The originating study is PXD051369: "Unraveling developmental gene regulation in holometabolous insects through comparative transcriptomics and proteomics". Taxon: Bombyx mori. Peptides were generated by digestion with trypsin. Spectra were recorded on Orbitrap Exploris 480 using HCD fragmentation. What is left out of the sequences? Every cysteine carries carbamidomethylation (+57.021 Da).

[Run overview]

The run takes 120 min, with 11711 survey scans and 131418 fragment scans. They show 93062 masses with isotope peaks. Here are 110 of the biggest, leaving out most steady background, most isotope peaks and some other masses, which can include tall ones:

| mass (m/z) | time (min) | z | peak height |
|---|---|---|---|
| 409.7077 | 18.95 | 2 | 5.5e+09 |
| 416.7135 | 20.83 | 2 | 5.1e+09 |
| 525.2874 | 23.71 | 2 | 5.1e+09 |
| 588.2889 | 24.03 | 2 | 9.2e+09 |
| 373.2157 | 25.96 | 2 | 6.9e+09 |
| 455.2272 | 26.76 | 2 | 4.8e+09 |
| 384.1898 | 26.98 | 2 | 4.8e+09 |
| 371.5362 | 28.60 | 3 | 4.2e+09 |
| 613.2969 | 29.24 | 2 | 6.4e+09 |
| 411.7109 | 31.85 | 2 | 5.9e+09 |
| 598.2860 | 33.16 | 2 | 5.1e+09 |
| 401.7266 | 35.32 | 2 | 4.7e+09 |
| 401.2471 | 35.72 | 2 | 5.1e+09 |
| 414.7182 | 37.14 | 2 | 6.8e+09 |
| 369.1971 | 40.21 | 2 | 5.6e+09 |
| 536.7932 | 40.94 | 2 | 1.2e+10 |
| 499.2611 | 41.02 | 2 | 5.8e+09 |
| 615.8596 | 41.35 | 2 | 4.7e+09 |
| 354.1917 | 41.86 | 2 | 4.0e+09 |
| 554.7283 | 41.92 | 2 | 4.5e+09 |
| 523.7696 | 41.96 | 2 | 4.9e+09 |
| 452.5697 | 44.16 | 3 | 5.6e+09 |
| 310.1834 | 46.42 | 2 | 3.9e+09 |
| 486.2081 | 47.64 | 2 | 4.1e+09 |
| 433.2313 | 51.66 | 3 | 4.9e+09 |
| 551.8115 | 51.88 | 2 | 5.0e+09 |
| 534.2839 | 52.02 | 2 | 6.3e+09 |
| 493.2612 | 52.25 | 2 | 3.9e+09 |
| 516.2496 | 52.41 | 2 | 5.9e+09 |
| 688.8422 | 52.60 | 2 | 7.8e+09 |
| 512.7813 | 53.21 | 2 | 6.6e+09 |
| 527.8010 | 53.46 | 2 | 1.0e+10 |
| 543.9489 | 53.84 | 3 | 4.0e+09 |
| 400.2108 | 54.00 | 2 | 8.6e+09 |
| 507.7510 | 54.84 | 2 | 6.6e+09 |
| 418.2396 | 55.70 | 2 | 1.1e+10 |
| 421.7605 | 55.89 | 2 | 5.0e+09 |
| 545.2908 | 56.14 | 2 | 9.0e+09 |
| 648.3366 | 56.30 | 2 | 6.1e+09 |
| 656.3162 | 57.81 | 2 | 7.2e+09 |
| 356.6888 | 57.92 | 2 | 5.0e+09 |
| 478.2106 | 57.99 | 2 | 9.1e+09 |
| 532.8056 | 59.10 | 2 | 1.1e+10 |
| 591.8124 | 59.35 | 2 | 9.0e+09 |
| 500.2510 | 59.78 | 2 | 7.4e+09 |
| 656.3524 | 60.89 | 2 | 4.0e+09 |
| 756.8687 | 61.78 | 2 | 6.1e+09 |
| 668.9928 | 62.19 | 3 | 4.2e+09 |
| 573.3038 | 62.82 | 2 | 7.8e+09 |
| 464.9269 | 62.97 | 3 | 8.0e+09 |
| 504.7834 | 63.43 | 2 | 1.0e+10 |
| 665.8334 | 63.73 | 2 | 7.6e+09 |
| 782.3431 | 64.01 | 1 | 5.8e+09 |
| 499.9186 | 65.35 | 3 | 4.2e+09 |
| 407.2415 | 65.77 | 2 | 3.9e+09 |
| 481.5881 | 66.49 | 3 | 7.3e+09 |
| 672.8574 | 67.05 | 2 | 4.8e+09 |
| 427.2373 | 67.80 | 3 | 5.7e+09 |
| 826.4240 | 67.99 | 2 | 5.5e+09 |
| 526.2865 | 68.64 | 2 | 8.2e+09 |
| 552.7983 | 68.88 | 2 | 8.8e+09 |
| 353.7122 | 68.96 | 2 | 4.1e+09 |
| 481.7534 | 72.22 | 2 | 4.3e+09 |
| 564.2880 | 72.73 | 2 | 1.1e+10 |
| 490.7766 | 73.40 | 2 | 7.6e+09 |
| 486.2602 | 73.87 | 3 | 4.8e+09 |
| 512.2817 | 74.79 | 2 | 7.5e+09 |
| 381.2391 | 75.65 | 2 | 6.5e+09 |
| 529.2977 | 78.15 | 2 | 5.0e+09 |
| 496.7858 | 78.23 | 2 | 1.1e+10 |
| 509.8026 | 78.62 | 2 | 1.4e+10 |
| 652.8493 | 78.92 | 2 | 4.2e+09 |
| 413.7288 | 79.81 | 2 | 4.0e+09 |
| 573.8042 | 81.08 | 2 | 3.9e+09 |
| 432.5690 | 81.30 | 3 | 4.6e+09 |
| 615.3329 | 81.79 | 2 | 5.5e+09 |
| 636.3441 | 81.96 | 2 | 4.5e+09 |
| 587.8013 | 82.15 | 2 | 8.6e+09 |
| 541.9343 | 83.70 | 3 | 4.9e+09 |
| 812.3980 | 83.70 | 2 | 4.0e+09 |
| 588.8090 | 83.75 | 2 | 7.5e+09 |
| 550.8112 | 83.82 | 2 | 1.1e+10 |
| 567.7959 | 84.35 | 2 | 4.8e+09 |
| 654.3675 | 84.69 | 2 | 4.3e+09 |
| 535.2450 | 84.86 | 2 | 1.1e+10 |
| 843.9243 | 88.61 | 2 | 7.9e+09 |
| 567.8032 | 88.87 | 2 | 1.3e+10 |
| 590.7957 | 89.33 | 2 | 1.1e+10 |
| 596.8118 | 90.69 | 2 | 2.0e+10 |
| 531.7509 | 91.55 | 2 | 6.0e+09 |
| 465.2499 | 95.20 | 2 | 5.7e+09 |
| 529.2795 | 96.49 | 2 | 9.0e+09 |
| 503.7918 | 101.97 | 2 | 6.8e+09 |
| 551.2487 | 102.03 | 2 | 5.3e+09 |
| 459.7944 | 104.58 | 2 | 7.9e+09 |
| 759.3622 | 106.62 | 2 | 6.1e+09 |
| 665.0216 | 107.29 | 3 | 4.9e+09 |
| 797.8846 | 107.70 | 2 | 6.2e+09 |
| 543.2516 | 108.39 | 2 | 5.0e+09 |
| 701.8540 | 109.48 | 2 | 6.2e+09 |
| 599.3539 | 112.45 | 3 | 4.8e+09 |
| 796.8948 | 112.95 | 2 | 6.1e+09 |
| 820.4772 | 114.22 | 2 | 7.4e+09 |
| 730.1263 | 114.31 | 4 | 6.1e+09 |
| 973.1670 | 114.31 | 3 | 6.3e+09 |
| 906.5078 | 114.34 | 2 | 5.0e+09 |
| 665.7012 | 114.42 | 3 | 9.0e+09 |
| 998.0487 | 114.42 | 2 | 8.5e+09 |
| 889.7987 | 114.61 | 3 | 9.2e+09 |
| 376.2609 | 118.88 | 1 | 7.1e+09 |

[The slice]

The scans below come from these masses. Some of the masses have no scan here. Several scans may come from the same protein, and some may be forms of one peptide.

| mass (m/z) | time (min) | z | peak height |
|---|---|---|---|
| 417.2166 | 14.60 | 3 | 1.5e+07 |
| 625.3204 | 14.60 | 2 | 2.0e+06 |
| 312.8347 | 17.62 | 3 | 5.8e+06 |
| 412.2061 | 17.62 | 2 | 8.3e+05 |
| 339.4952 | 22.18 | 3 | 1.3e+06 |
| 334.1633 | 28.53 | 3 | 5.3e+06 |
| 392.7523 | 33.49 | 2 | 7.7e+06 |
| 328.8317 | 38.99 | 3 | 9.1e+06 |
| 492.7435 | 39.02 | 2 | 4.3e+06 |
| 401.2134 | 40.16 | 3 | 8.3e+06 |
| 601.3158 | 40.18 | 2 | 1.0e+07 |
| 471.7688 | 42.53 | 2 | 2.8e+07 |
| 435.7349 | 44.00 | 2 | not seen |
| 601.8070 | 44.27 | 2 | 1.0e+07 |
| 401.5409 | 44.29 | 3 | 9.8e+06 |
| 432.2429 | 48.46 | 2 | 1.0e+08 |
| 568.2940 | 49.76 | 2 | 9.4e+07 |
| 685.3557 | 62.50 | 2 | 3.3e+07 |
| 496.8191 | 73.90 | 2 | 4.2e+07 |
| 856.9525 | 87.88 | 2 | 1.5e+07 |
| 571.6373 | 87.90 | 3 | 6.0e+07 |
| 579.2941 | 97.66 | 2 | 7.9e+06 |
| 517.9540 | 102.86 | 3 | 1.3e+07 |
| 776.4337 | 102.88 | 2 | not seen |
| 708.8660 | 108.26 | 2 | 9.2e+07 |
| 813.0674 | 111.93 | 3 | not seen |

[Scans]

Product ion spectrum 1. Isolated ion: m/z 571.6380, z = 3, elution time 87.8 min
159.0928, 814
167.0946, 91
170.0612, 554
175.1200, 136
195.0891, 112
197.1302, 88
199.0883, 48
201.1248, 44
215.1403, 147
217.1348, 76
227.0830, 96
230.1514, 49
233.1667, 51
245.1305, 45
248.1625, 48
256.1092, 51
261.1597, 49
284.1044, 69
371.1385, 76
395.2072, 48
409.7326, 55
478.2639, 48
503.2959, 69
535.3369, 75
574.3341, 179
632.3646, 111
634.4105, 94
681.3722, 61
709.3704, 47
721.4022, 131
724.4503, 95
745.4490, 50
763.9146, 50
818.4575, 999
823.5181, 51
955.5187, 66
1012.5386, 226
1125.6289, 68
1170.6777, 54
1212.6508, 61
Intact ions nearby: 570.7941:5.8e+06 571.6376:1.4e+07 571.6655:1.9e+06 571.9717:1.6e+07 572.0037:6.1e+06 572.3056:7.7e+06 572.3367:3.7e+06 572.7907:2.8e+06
Suggested sequence: WGGSLSIGHPFAATGVR
How sure: high
Matched peaks: 159.09 W immonium | 167.09 int(GH-CO) | 175.12 y1 | 195.09 int(GH) | 201.12 int(SL) | 217.13 int(PF-CO) | 245.13 int(PF) | 395.21 int(SIGH) | 409.73 y8 2+ | 478.26 y9 2+ | 503.30 y5 | 574.33 y6 | 721.40 y7 | 763.91 y16 2+ | 818.46 y8 | 955.52 y9 | 1012.54 y10 | 1125.63 y11 | 1212.65 y12

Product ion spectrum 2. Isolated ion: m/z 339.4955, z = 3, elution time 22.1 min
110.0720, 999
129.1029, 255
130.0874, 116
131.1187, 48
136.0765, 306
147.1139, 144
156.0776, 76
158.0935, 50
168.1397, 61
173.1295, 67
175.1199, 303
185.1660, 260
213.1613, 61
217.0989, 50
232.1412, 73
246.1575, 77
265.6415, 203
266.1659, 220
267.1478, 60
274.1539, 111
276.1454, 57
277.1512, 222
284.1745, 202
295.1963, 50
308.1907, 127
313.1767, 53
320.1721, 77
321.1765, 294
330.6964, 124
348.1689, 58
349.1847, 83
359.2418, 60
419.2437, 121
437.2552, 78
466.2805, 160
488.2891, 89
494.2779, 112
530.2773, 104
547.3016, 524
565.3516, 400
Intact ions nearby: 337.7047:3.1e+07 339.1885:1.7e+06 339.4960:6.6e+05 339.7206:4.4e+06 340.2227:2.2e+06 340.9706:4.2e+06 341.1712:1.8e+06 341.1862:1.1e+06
Suggested sequence: M[Oxidation]M[Oxidation]PHELAR
How sure: high
Matched peaks: 110.07 H immonium | 158.09 y1-NH3 | 175.12 y1 | 246.16 y2 | 313.18 y5 2+ | 359.24 y3 | 488.29 y4

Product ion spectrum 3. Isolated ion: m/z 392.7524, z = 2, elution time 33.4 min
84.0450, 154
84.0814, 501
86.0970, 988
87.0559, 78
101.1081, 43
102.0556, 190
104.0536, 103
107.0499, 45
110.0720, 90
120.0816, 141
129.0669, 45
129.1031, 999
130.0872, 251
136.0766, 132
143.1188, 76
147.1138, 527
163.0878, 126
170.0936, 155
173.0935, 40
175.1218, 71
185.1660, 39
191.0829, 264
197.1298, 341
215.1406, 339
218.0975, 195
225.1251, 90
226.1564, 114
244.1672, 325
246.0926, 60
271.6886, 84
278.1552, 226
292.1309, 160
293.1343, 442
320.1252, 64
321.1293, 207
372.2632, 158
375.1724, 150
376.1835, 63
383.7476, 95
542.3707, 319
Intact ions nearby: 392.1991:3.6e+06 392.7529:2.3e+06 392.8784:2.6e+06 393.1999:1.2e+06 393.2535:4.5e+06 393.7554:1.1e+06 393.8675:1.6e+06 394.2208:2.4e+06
Suggested sequence: ELGLKPK
How sure: fairly high
Matched peaks: 84.05 E-H2O immonium | 84.08 K-NH3 immonium | 86.10 L/I immonium | 101.11 K immonium | 102.06 a1 | 129.10 y1-H2O | 130.09 y1-NH3 | 147.11 y1 | 215.14 a2 | 225.13 b2-H2O | 226.16 y2-H2O | 244.17 y2 | 271.69 y5 2+ | 372.26 y3 | 383.75 p-H2O 2+ | 542.37 y5

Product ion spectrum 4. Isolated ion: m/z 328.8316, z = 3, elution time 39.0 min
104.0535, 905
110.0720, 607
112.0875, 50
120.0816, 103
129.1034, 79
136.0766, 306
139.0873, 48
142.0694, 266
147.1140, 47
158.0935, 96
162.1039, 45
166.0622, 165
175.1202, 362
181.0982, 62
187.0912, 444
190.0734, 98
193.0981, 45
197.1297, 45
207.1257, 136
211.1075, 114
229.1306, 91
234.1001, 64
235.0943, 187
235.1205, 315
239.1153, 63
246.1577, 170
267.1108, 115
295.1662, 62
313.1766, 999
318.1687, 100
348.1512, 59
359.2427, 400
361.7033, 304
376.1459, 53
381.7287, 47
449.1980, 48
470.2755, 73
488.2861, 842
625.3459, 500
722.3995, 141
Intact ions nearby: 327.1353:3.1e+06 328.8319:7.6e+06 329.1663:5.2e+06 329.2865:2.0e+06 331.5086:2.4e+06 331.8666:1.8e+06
Against scan 2, the neutral mass is about 31.99 Da lighter. Recurring here: scan 2's y1, y2, y3, y4 and y5 2+.
Suggested sequence: MMPHELAR
How sure: high
Matched peaks: 104.05 M immonium | 110.07 H immonium | 112.09 R-NH3 immonium | 158.09 y1-NH3 | 175.12 y1 | 207.13 int(PH-CO) | 229.13 y2-NH3 | 235.09 a2 | 235.12 int(PH) | 239.12 int(HE-CO) | 246.16 y2 | 267.11 int(HE) | 313.18 y5 2+ | 359.24 y3 | 361.70 y6 2+ | 470.28 y4-H2O | 488.29 y4 | 625.35 y5 | 722.40 y6

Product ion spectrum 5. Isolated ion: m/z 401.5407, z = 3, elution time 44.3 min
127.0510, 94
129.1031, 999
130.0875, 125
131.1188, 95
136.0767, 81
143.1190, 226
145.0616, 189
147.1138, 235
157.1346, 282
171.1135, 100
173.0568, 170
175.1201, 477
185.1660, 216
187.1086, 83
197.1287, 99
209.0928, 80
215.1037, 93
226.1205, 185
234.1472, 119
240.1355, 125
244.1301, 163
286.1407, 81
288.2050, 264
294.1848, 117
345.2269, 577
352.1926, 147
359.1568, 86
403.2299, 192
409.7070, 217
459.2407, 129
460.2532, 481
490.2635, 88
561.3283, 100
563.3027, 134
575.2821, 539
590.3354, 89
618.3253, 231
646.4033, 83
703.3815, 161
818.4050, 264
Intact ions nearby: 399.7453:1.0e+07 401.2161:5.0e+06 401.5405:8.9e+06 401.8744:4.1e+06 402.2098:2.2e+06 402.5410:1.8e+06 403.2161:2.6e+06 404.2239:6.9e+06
Suggested sequence: DGLVDKDN[Deamidated]GIR
How sure: high
Matched peaks: 143.12 int(GL-CO) | 145.06 a2 | 171.11 int(GL) | 173.06 b2 | 175.12 y1 | 187.11 int(VD-CO) | 215.10 int(VD) | 244.13 int(DK) | 286.14 b3 | 288.21 y2 | 345.23 y3 | 352.19 y6 2+ | 359.16 int(DKD) | 409.71 y7 2+ | 459.24 y8 2+ | 460.25 y4 | 575.28 y5 | 703.38 y6 | 818.41 y7

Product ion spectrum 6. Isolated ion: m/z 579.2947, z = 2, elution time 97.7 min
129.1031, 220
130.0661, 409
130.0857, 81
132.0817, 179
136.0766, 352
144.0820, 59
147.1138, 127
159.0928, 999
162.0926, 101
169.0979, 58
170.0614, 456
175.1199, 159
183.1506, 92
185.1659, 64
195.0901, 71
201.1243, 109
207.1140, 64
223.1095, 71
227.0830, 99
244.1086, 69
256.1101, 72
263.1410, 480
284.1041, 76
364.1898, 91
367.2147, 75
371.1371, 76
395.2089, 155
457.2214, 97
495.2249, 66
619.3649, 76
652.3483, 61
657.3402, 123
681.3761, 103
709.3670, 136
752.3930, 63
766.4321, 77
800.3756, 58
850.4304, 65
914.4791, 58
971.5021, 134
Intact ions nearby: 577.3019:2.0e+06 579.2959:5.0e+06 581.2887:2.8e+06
Against scan 1, the neutral mass is about 555.32 Da lighter. Shifted by that mass: that scan's y8 to 263.14 (y2 here), y10 to 457.22 (y4 here), y12 to 657.34 (y6 here).
Suggested sequence: WGGSLSIGHPF
How sure: high
Matched peaks: 159.09 W immonium | 244.11 b2 | 263.14 y2 | 395.21 int(SIGH) | 457.22 y4 | 657.34 y6 | 914.48 y9 | 971.50 y10

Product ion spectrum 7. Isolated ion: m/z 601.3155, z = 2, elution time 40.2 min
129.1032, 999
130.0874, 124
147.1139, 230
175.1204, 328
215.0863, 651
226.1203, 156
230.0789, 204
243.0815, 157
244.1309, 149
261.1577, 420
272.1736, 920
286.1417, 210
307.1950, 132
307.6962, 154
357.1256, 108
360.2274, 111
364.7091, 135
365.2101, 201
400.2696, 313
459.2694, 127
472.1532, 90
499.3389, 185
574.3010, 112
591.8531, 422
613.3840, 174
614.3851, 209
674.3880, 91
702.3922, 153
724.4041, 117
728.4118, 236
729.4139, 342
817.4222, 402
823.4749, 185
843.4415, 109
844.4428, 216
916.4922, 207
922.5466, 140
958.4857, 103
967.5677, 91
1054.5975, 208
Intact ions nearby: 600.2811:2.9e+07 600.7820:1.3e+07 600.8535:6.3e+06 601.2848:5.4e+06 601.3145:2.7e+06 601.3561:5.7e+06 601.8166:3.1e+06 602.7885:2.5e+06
Against scan 5, this peptide measures about 0.98 Da lighter. The peaks in common include that scan's b3 and y1. Moved by the same mass: scan 5's y4 to 459.27, y5 to 574.30, y6 to 702.39, y7 to 817.42.
Suggested sequence: DGLVDKDNGIR
How sure: high
Matched peaks: 175.12 y1 | 286.14 b3 | 459.27 y4 | 574.30 y5 | 702.39 y6 | 817.42 y7 | 916.49 y8

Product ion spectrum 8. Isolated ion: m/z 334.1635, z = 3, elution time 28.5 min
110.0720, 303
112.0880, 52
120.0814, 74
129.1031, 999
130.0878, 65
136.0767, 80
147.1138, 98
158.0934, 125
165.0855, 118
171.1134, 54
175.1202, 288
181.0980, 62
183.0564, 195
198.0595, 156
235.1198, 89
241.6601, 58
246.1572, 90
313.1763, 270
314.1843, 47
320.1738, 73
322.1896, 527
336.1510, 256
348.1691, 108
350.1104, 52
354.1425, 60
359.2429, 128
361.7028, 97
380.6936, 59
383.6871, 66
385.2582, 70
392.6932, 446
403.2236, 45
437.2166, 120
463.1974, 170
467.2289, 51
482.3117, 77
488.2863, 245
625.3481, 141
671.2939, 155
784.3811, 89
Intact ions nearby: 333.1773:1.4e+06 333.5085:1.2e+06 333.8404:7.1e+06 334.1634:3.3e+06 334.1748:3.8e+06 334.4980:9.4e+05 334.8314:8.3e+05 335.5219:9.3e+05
Against scan 2, the neutral mass is about 16.00 Da lighter. Shared peaks include that scan's y1, y2, y3, y4 and y5 2+.
Suggested sequence: M[Oxidation]MPHELAR
How sure: low
Close rivals: MM[Oxidation]PHELAR - low
Positional isomers that this scan does not fully resolve.
Matched peaks (top candidate): 110.07 H immonium | 112.09 R-NH3 immonium | 158.09 y1-NH3 | 175.12 y1 | 246.16 y2 | 313.18 y5 2+ | 359.24 y3 | 361.70 y6 2+ | 488.29 y4 | 625.35 y5

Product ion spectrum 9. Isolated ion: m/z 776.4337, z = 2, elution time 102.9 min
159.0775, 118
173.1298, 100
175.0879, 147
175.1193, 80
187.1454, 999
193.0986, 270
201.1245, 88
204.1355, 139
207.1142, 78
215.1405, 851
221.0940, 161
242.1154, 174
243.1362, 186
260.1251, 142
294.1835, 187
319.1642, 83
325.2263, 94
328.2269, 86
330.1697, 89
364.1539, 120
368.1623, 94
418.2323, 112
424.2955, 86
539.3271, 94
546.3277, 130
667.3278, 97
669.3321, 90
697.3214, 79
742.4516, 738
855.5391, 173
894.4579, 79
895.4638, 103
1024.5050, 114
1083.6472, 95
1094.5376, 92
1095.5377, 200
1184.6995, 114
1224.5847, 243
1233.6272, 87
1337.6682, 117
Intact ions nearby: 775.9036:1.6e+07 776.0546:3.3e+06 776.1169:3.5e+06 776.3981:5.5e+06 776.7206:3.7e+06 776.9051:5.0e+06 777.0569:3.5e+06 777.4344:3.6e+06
Suggested sequence: GYFTDLIPVKVDGK
How sure: fairly high
Matched peaks: 193.10 a2 | 204.14 y2 | 221.09 b2 | 319.16 y3 | 325.23 int(PVK) | 330.17 int(TDL) | 364.15 int(FTD) | 368.16 b3 | 418.23 y4 | 424.30 int(PVKV) | 546.33 y5 | 669.33 a6 | 697.32 b6 | 742.45 y7 | 855.54 y8 | 1083.65 y10 | 1184.70 y11
Another precursor seems to contribute: TLIEAENLCNVFK (2+), giving 215.14 b2 | 294.18 y2 | 328.23 b3 | 667.33 y5 | 894.46 y7 | 1094.54 y9

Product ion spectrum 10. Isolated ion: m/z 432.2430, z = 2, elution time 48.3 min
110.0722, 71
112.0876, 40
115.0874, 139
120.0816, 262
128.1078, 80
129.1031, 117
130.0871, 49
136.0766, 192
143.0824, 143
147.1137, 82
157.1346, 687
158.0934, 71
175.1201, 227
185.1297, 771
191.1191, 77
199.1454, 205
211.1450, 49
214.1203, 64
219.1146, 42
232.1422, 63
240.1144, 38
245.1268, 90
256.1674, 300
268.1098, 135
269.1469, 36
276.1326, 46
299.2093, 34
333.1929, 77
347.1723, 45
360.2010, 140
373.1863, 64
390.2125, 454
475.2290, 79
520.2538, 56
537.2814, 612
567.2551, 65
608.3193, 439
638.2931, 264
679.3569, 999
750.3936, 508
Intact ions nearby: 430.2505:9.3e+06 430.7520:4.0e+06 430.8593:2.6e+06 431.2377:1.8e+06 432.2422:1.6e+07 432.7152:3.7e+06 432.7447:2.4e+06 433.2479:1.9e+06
Suggested sequence: LAAAFGASR
How sure: high
Matched peaks: 112.09 R-NH3 immonium | 115.09 int(AA-CO) | 120.08 F immonium | 143.08 int(AA) | 157.13 a2 | 158.09 y1-NH3 | 175.12 y1 | 185.13 b2 | 191.12 int(AF-CO) | 214.12 int(AAA) | 219.11 int(AF) | 245.13 y2-NH3 | 256.17 b3 | 269.15 y5 2+ | 333.19 y3 | 347.17 int(AAFG) | 373.19 y4-NH3 | 390.21 y4 | 520.25 y5-NH3 | 537.28 y5 | 608.32 y6 | 679.36 y7 | 750.39 y8

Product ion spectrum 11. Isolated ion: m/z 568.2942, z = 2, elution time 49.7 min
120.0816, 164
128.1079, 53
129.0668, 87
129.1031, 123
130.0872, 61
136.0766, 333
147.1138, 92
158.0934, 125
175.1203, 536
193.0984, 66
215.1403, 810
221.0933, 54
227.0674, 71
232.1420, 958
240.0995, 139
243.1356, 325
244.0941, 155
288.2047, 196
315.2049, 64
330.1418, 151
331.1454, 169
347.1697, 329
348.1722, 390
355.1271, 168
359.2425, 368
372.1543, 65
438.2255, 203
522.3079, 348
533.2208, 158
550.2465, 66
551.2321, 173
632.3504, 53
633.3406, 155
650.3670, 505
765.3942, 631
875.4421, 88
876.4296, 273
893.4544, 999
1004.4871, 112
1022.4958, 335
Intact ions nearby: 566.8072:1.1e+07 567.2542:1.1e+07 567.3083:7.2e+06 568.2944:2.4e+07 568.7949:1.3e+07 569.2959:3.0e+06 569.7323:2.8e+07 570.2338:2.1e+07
Suggested sequence: LEQDQYALR
How sure: high
Matched peaks: 136.08 Y immonium | 158.09 y1-NH3 | 175.12 y1 | 215.14 a2 | 243.14 b2 | 244.09 int(QD) | 288.20 y2 | 359.24 y3 | 372.15 int(QDQ) | 438.23 y7-H2O 2+ | 522.31 y4 | 633.34 y5-NH3 | 650.37 y5 | 765.39 y6 | 875.44 y7-H2O | 876.43 y7-NH3 | 893.45 y7 | 1004.49 y8-H2O | 1022.50 y8

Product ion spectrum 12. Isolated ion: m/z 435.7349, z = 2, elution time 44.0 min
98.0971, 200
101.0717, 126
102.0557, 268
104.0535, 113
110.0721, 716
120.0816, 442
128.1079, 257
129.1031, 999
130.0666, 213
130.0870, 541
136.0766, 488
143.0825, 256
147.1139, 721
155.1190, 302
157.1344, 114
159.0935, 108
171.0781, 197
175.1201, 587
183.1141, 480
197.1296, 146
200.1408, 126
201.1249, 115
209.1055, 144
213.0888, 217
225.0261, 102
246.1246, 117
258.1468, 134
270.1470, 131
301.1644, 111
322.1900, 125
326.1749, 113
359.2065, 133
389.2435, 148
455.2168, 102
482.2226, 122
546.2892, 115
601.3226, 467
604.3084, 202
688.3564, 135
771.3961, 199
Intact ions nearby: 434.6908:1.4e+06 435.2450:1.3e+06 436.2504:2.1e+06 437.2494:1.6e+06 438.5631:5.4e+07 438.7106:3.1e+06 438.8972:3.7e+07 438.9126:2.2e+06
Suggested sequence: [Delta:H(2)C(2)]-VGSPDLEK
How sure: low
Matched peaks: 98.10 a1 | 102.06 E immonium | 129.10 y1-H2O | 130.09 y1-NH3 | 147.11 y1 | 155.12 a2 | 183.11 b2 | 258.15 y2-H2O | 270.15 b3 | 301.16 y5 2+ | 326.17 int(PDL) | 389.24 y3 | 455.22 int(PDLE) | 601.32 y5 | 688.36 y6

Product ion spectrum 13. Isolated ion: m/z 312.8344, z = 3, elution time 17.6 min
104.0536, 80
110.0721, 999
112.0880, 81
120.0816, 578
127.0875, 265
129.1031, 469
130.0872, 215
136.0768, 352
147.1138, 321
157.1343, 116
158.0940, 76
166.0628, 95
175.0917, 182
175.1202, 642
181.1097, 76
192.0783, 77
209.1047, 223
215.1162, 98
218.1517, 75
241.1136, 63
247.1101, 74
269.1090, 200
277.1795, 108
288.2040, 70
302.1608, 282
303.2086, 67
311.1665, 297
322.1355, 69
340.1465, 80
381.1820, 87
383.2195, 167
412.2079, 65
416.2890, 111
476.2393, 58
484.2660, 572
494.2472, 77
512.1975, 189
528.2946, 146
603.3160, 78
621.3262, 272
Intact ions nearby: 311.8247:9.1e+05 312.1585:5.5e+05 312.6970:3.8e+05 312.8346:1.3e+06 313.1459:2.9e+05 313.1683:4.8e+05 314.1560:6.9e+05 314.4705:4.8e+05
Suggested sequence: LAMHTAHR
How sure: high
Matched peaks: 104.05 M immonium | 110.07 H immonium | 112.09 R-NH3 immonium | 157.13 a2 | 158.09 y1-NH3 | 175.12 y1 | 181.11 int(AH-CO) | 209.10 int(AH) | 241.11 int(MH-CO) | 269.11 int(MH) | 302.16 y5-H2O 2+ | 311.17 y5 2+ | 340.15 int(AMH) | 383.22 y3 | 412.21 y7 2+ | 484.27 y4 | 603.32 y5-H2O | 621.33 y5

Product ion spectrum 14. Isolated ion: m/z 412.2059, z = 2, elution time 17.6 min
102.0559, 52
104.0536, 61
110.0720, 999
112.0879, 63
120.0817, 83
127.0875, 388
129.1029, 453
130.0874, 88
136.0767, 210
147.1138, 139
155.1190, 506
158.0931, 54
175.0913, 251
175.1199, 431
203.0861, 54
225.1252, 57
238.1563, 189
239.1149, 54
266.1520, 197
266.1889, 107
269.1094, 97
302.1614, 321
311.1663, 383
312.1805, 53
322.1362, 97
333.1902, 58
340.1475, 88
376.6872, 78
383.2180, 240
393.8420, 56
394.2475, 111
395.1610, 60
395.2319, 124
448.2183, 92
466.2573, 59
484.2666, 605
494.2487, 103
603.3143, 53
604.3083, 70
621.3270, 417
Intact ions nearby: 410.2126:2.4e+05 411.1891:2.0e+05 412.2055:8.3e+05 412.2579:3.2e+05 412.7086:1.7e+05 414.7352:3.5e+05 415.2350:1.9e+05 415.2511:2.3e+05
Relative to scan 13, the neutral mass is about 113.08 Da lighter. The two peak together, so the shorter may have broken off the longer in the ion source. The peaks in common include that scan's y1, y3, y4, y5 and y5 2+.
Suggested sequence: AMHTAHR
How sure: high
Matched peaks: 104.05 M immonium | 110.07 H immonium | 112.09 R-NH3 immonium | 158.09 y1-NH3 | 175.09 a2 | 175.12 y1 | 203.09 b2 | 239.11 int(HT) | 269.11 int(MH) | 302.16 y5-H2O 2+ | 311.17 y5 2+ | 312.18 y2 | 322.14 b3-H2O | 340.15 b3 | 376.69 y6 2+ | 383.22 y3 | 466.26 y4-H2O | 484.27 y4 | 603.31 y5-H2O | 621.33 y5

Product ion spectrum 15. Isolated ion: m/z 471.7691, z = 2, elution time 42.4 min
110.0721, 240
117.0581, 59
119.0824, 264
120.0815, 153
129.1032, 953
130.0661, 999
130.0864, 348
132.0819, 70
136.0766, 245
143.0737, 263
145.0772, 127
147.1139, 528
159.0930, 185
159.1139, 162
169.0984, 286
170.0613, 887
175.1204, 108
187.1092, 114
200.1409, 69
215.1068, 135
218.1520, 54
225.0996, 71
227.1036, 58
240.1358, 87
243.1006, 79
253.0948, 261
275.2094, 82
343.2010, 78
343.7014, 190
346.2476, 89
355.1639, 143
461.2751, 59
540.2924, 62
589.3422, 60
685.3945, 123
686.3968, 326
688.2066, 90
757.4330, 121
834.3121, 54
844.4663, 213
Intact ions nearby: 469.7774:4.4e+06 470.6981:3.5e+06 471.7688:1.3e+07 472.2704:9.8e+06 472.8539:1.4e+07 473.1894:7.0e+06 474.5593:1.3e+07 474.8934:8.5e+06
Suggested sequence: VSAPEQLAK
How sure: high
Matched peaks: 129.10 y1-H2O | 130.09 y1-NH3 | 147.11 y1 | 159.11 a2 | 169.10 b2-H2O | 187.11 b2 | 200.14 y2-H2O | 218.15 y2 | 240.14 b3-H2O | 343.20 y6 2+ | 355.16 int(PEQ) | 685.39 y6

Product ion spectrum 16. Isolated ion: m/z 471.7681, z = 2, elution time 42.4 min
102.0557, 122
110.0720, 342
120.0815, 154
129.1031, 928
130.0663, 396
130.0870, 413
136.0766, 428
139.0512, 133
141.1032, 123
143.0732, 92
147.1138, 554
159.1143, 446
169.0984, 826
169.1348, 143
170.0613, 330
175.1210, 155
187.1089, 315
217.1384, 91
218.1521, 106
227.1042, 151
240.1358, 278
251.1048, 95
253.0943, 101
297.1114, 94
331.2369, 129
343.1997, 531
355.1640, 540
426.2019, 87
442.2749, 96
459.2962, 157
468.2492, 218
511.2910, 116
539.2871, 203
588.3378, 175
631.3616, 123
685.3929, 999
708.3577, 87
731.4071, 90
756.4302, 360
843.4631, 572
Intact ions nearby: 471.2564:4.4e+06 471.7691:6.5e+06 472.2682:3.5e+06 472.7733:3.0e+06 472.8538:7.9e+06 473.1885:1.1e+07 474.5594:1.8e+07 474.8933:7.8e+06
Same precursor as scan 15 and at about the same time. The peaks in common include that scan's b2, y1, y2, y6 and y6 2+.
Suggested sequence: VSAPEQLAK
How sure: high
Matched peaks: 102.06 E immonium | 129.10 y1-H2O | 130.09 y1-NH3 | 147.11 y1 | 159.11 a2 | 169.10 b2-H2O | 187.11 b2 | 218.15 y2 | 227.10 int(PE) | 240.14 b3-H2O | 331.24 y3 | 343.20 y6 2+ | 355.16 int(PEQ) | 426.20 int(APEQ) | 459.30 y4 | 468.25 int(PEQL) | 539.29 int(PEQLA) | 588.34 y5 | 685.39 y6 | 708.36 b7-NH3 | 756.43 y7 | 843.46 y8

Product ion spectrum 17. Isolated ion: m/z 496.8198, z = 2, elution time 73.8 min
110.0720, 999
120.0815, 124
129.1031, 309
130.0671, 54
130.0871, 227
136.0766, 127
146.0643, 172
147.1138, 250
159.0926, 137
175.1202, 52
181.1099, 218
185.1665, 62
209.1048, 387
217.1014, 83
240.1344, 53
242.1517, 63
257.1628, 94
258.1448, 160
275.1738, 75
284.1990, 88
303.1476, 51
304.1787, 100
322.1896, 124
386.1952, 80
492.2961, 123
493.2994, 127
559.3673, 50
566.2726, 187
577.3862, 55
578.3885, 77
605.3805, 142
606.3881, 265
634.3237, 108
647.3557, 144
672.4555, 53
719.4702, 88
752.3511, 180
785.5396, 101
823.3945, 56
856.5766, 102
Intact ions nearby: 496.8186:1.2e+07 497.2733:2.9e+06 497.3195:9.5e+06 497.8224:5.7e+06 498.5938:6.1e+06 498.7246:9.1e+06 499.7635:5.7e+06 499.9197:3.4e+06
Suggested sequence: HALLGLLQK
How sure: high
Matched peaks: 110.07 H immonium | 129.10 y1-H2O | 130.09 y1-NH3 | 147.11 y1 | 181.11 a2 | 209.10 b2 | 242.15 int(LQ) | 257.16 y2-H2O | 258.14 y2-NH3 | 275.17 y2 | 284.20 int(LLG) | 304.18 b3-H2O | 322.19 b3 | 492.30 b5 | 577.39 a6 | 605.38 b6

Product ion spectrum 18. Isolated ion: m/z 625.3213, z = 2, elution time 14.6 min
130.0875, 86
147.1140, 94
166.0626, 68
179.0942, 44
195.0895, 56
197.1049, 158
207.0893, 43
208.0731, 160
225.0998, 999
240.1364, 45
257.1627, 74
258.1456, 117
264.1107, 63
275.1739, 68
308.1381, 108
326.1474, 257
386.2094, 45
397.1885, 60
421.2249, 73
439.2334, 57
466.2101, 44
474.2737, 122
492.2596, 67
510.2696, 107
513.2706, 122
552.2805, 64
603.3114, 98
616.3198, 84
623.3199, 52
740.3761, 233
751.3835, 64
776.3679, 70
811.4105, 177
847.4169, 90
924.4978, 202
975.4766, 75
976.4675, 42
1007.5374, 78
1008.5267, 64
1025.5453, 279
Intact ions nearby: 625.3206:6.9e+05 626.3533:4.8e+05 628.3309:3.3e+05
Suggested sequence: SHTLAHEAQQK
How sure: high
Matched peaks: 130.09 y1-NH3 | 147.11 y1 | 197.10 a2 | 207.09 b2-H2O | 225.10 b2 | 257.16 y2-H2O | 258.15 y2-NH3 | 275.17 y2 | 308.14 b3-H2O | 326.15 b3 | 386.21 y3-NH3 | 421.22 b4-H2O | 439.23 b4 | 466.21 int(HEAQ) | 474.27 y4 | 492.26 b5-H2O | 510.27 b5 | 513.27 y9 2+ | 603.31 y5 | 616.32 p-H2O 2+ | 740.38 y6 | 776.37 b7 | 811.41 y7 | 847.42 b8 | 924.50 y8 | 975.48 b9 | 1007.54 y9-H2O | 1008.53 y9-NH3 | 1025.55 y9

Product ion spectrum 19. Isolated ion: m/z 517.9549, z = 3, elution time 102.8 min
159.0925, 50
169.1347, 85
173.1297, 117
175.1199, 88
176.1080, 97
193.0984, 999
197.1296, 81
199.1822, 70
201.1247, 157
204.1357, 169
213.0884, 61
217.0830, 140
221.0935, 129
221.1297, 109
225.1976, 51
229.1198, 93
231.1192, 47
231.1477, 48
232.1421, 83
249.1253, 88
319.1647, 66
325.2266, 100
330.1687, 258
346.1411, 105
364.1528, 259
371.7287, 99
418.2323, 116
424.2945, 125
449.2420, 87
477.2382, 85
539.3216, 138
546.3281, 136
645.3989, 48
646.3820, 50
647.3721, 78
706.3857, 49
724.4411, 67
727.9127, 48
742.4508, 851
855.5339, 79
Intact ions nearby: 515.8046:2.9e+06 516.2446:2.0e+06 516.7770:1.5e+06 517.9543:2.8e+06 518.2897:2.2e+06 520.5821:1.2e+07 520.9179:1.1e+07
The same neutral mass as scan 9, in a different charge state and at about the same time. Recurring here: that scan's b2, y2, y3, y4, y5, y7 and y8.
Suggested sequence: GYFTDLIPVKVDGK
How sure: high
Matched peaks: 169.13 int(PV-CO) | 193.10 a2 | 197.13 int(PV) | 201.12 int(DL-CO) | 204.14 y2 | 217.08 int(TD) | 221.09 b2 | 221.13 int(FT-CO) | 229.12 int(DL) | 249.13 int(FT) | 319.16 y3 | 325.23 int(PVK) | 330.17 int(TDL) | 346.14 int(FTD-H2O) | 364.15 int(FTD) | 371.73 y7 2+ | 418.23 y4 | 424.29 int(PVKV) | 477.24 int(FTDL) | 539.32 int(PVKVD) | 546.33 y5 | 645.40 y6 | 724.44 y7-H2O | 742.45 y7 | 855.53 y8

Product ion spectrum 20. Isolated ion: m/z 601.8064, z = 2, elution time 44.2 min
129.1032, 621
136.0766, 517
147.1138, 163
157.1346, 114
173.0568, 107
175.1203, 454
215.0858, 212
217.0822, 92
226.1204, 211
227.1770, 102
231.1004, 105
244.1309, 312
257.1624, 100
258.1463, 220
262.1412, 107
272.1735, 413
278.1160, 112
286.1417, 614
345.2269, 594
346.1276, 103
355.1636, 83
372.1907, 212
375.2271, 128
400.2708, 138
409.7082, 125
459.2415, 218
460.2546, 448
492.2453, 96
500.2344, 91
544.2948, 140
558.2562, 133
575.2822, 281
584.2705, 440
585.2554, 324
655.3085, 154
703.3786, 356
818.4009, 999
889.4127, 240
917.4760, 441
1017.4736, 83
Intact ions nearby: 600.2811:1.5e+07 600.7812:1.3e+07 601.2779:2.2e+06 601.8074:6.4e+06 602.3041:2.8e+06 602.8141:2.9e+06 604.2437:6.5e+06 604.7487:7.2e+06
The same neutral mass as scan 5, in a different charge state and at about the same time. The peaks in common include scan 5's y1, y3, y4, y5, y6, y7, y7 2+ and y8 2+.
Suggested sequence: DGLVDKDN[Deamidated]GIR
How sure: high
Matched peaks: 173.06 b2 | 175.12 y1 | 244.13 int(DK) | 258.15 a3 | 286.14 b3 | 345.23 y3 | 409.71 y7 2+ | 459.24 y8 2+ | 460.25 y4 | 500.23 b5 | 544.29 y10 2+ | 558.26 y5-NH3 | 575.28 y5 | 703.38 y6 | 818.40 y7 | 917.48 y8

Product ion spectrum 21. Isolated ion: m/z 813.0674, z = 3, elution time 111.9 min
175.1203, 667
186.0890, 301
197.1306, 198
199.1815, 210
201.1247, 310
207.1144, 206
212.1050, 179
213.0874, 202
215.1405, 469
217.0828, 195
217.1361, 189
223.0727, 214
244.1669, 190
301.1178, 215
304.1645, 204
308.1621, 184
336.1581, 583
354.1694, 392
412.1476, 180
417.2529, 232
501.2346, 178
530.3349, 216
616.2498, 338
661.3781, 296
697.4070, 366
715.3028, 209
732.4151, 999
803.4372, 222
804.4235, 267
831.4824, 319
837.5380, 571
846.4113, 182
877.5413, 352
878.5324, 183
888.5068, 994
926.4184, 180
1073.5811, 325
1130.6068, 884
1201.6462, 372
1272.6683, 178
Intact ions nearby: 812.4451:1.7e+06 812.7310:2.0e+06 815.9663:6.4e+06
Suggested sequence: EDGQFGVISACAAGGQGVAMLLER as its M+1 isotope
How sure: high
Matched peaks: 175.12 y1 | 186.09 int(GQ) | 201.12 int(IS) | 217.08 a2 | 301.12 int(DGQ) | 304.16 y2 | 412.15 b4-H2O | 417.25 y3 | 530.33 y4 | 616.25 b6-H2O | 661.38 y5 | 715.30 b7-H2O | 732.42 y6 | 831.48 y7 | 846.41 b8 | 888.51 y8 | 1073.58 y10 | 1130.61 y11 | 1201.65 y12

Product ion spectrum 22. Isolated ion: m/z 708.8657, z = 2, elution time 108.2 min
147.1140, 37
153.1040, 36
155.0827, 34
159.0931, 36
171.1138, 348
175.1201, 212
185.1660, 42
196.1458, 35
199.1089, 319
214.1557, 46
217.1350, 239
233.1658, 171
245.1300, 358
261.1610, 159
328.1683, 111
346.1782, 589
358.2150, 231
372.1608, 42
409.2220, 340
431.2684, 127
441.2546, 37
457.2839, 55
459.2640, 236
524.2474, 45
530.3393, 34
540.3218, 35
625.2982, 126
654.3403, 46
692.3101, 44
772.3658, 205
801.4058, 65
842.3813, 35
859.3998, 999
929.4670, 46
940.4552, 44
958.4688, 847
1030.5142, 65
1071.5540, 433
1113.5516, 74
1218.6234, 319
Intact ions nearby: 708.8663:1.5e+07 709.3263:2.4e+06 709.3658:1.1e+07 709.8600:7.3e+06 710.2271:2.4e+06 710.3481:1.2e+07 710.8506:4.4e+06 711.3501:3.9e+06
Suggested sequence: TPFLVSFTDYAR
How sure: high
Matched peaks: 171.11 a2 | 175.12 y1 | 199.11 b2 | 217.14 int(PF-CO) | 233.17 int(FL-CO) | 245.13 int(PF) | 261.16 int(FL) | 328.17 b3-H2O | 346.18 b3 | 358.22 int(PFL) | 409.22 y3 | 431.27 a4 | 441.25 b4-H2O | 457.28 int(PFLV) | 459.26 b4 | 524.25 y4 | 540.32 b5-H2O | 625.30 y5 | 772.37 y6 | 842.38 y7-NH3 | 859.40 y7 | 940.46 y8-H2O | 958.47 y8 | 1071.55 y9 | 1218.62 y10
Another precursor seems to contribute: QIM[Oxidation]TQFFNFAR (2+), giving 654.34 y5 | 801.41 y6 | 929.47 y7 | 1030.51 y8

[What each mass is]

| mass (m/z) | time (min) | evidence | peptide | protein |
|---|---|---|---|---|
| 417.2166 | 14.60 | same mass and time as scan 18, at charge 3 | SHTLAHEAQQK | acetyl-CoA C-acyltransferase (A0A8R2R375) |
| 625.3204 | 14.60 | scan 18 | SHTLAHEAQQK | acetyl-CoA C-acyltransferase (A0A8R2R375) |
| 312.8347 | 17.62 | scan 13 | LAMHTAHR | acetyl-CoA C-acyltransferase (A0A8R2R375) |
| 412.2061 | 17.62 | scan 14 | AMHTAHR | acetyl-CoA C-acyltransferase (A0A8R2R375) |
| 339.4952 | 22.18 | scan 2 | M[Oxidation]M[Oxidation]PHELAR | acetyl-CoA C-acyltransferase (A0A8R2R375) |
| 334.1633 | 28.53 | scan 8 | M[Oxidation]MPHELAR (site uncertain) | acetyl-CoA C-acyltransferase (A0A8R2R375) |
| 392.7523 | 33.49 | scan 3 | ELGLKPK | acetyl-CoA C-acyltransferase (A0A8R2R375) |
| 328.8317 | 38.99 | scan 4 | MMPHELAR | acetyl-CoA C-acyltransferase (A0A8R2R375) |
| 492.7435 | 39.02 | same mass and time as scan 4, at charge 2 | MMPHELAR | acetyl-CoA C-acyltransferase (A0A8R2R375) |
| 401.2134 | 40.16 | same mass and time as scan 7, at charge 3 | DGLVDKDNGIR | acetyl-CoA C-acyltransferase (A0A8R2R375) |
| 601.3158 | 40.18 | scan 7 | DGLVDKDNGIR | acetyl-CoA C-acyltransferase (A0A8R2R375) |
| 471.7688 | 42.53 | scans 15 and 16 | VSAPEQLAK | acetyl-CoA C-acyltransferase (A0A8R2R375) |
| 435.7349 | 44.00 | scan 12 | [Delta:H(2)C(2)]-VGSPDLEK (uncertain) | acetyl-CoA C-acyltransferase (A0A8R2R375), if the peptide is right |
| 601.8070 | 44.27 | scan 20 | DGLVDKDN[Deamidated]GIR | acetyl-CoA C-acyltransferase (A0A8R2R375) |
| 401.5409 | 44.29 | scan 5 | DGLVDKDN[Deamidated]GIR | acetyl-CoA C-acyltransferase (A0A8R2R375) |
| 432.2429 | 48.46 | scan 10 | LAAAFGASR | acetyl-CoA C-acyltransferase (A0A8R2R375) |
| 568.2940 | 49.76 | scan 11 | LEQDQYALR | acetyl-CoA C-acyltransferase (A0A8R2R375) |
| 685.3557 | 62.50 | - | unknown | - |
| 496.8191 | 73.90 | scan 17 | HALLGLLQK | acetyl-CoA C-acyltransferase (A0A8R2R375) |
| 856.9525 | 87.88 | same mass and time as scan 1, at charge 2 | WGGSLSIGHPFAATGVR | acetyl-CoA C-acyltransferase (A0A8R2R375) |
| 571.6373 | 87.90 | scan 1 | WGGSLSIGHPFAATGVR | acetyl-CoA C-acyltransferase (A0A8R2R375) |
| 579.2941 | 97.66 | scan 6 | WGGSLSIGHPF | acetyl-CoA C-acyltransferase (A0A8R2R375) |
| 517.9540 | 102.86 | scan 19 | GYFTDLIPVKVDGK | acetyl-CoA C-acyltransferase (A0A8R2R375) |
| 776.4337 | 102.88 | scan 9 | GYFTDLIPVKVDGK | acetyl-CoA C-acyltransferase (A0A8R2R375) |
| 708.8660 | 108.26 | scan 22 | TPFLVSFTDYAR | acetyl-CoA C-acyltransferase (A0A8R2R375) |
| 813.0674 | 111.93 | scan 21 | EDGQFGVISACAAGGQGVAMLLER as its M+1 isotope | acetyl-CoA C-acyltransferase (A0A8R2R375) |

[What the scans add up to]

- Scans 1, 2, 3, 4, 5, 6, 7, 8, 9, 10, 11, 13, 14, 15, 16, 17, 18, 19, 20, 21 and 22: 15 peptides of acetyl-CoA C-acyltransferase (A0A8R2R375). These scans cover residues 56-84, 224-286, 323-329, 415-439 and 443-466 of its 473 residues. Scan 12 may belong here too.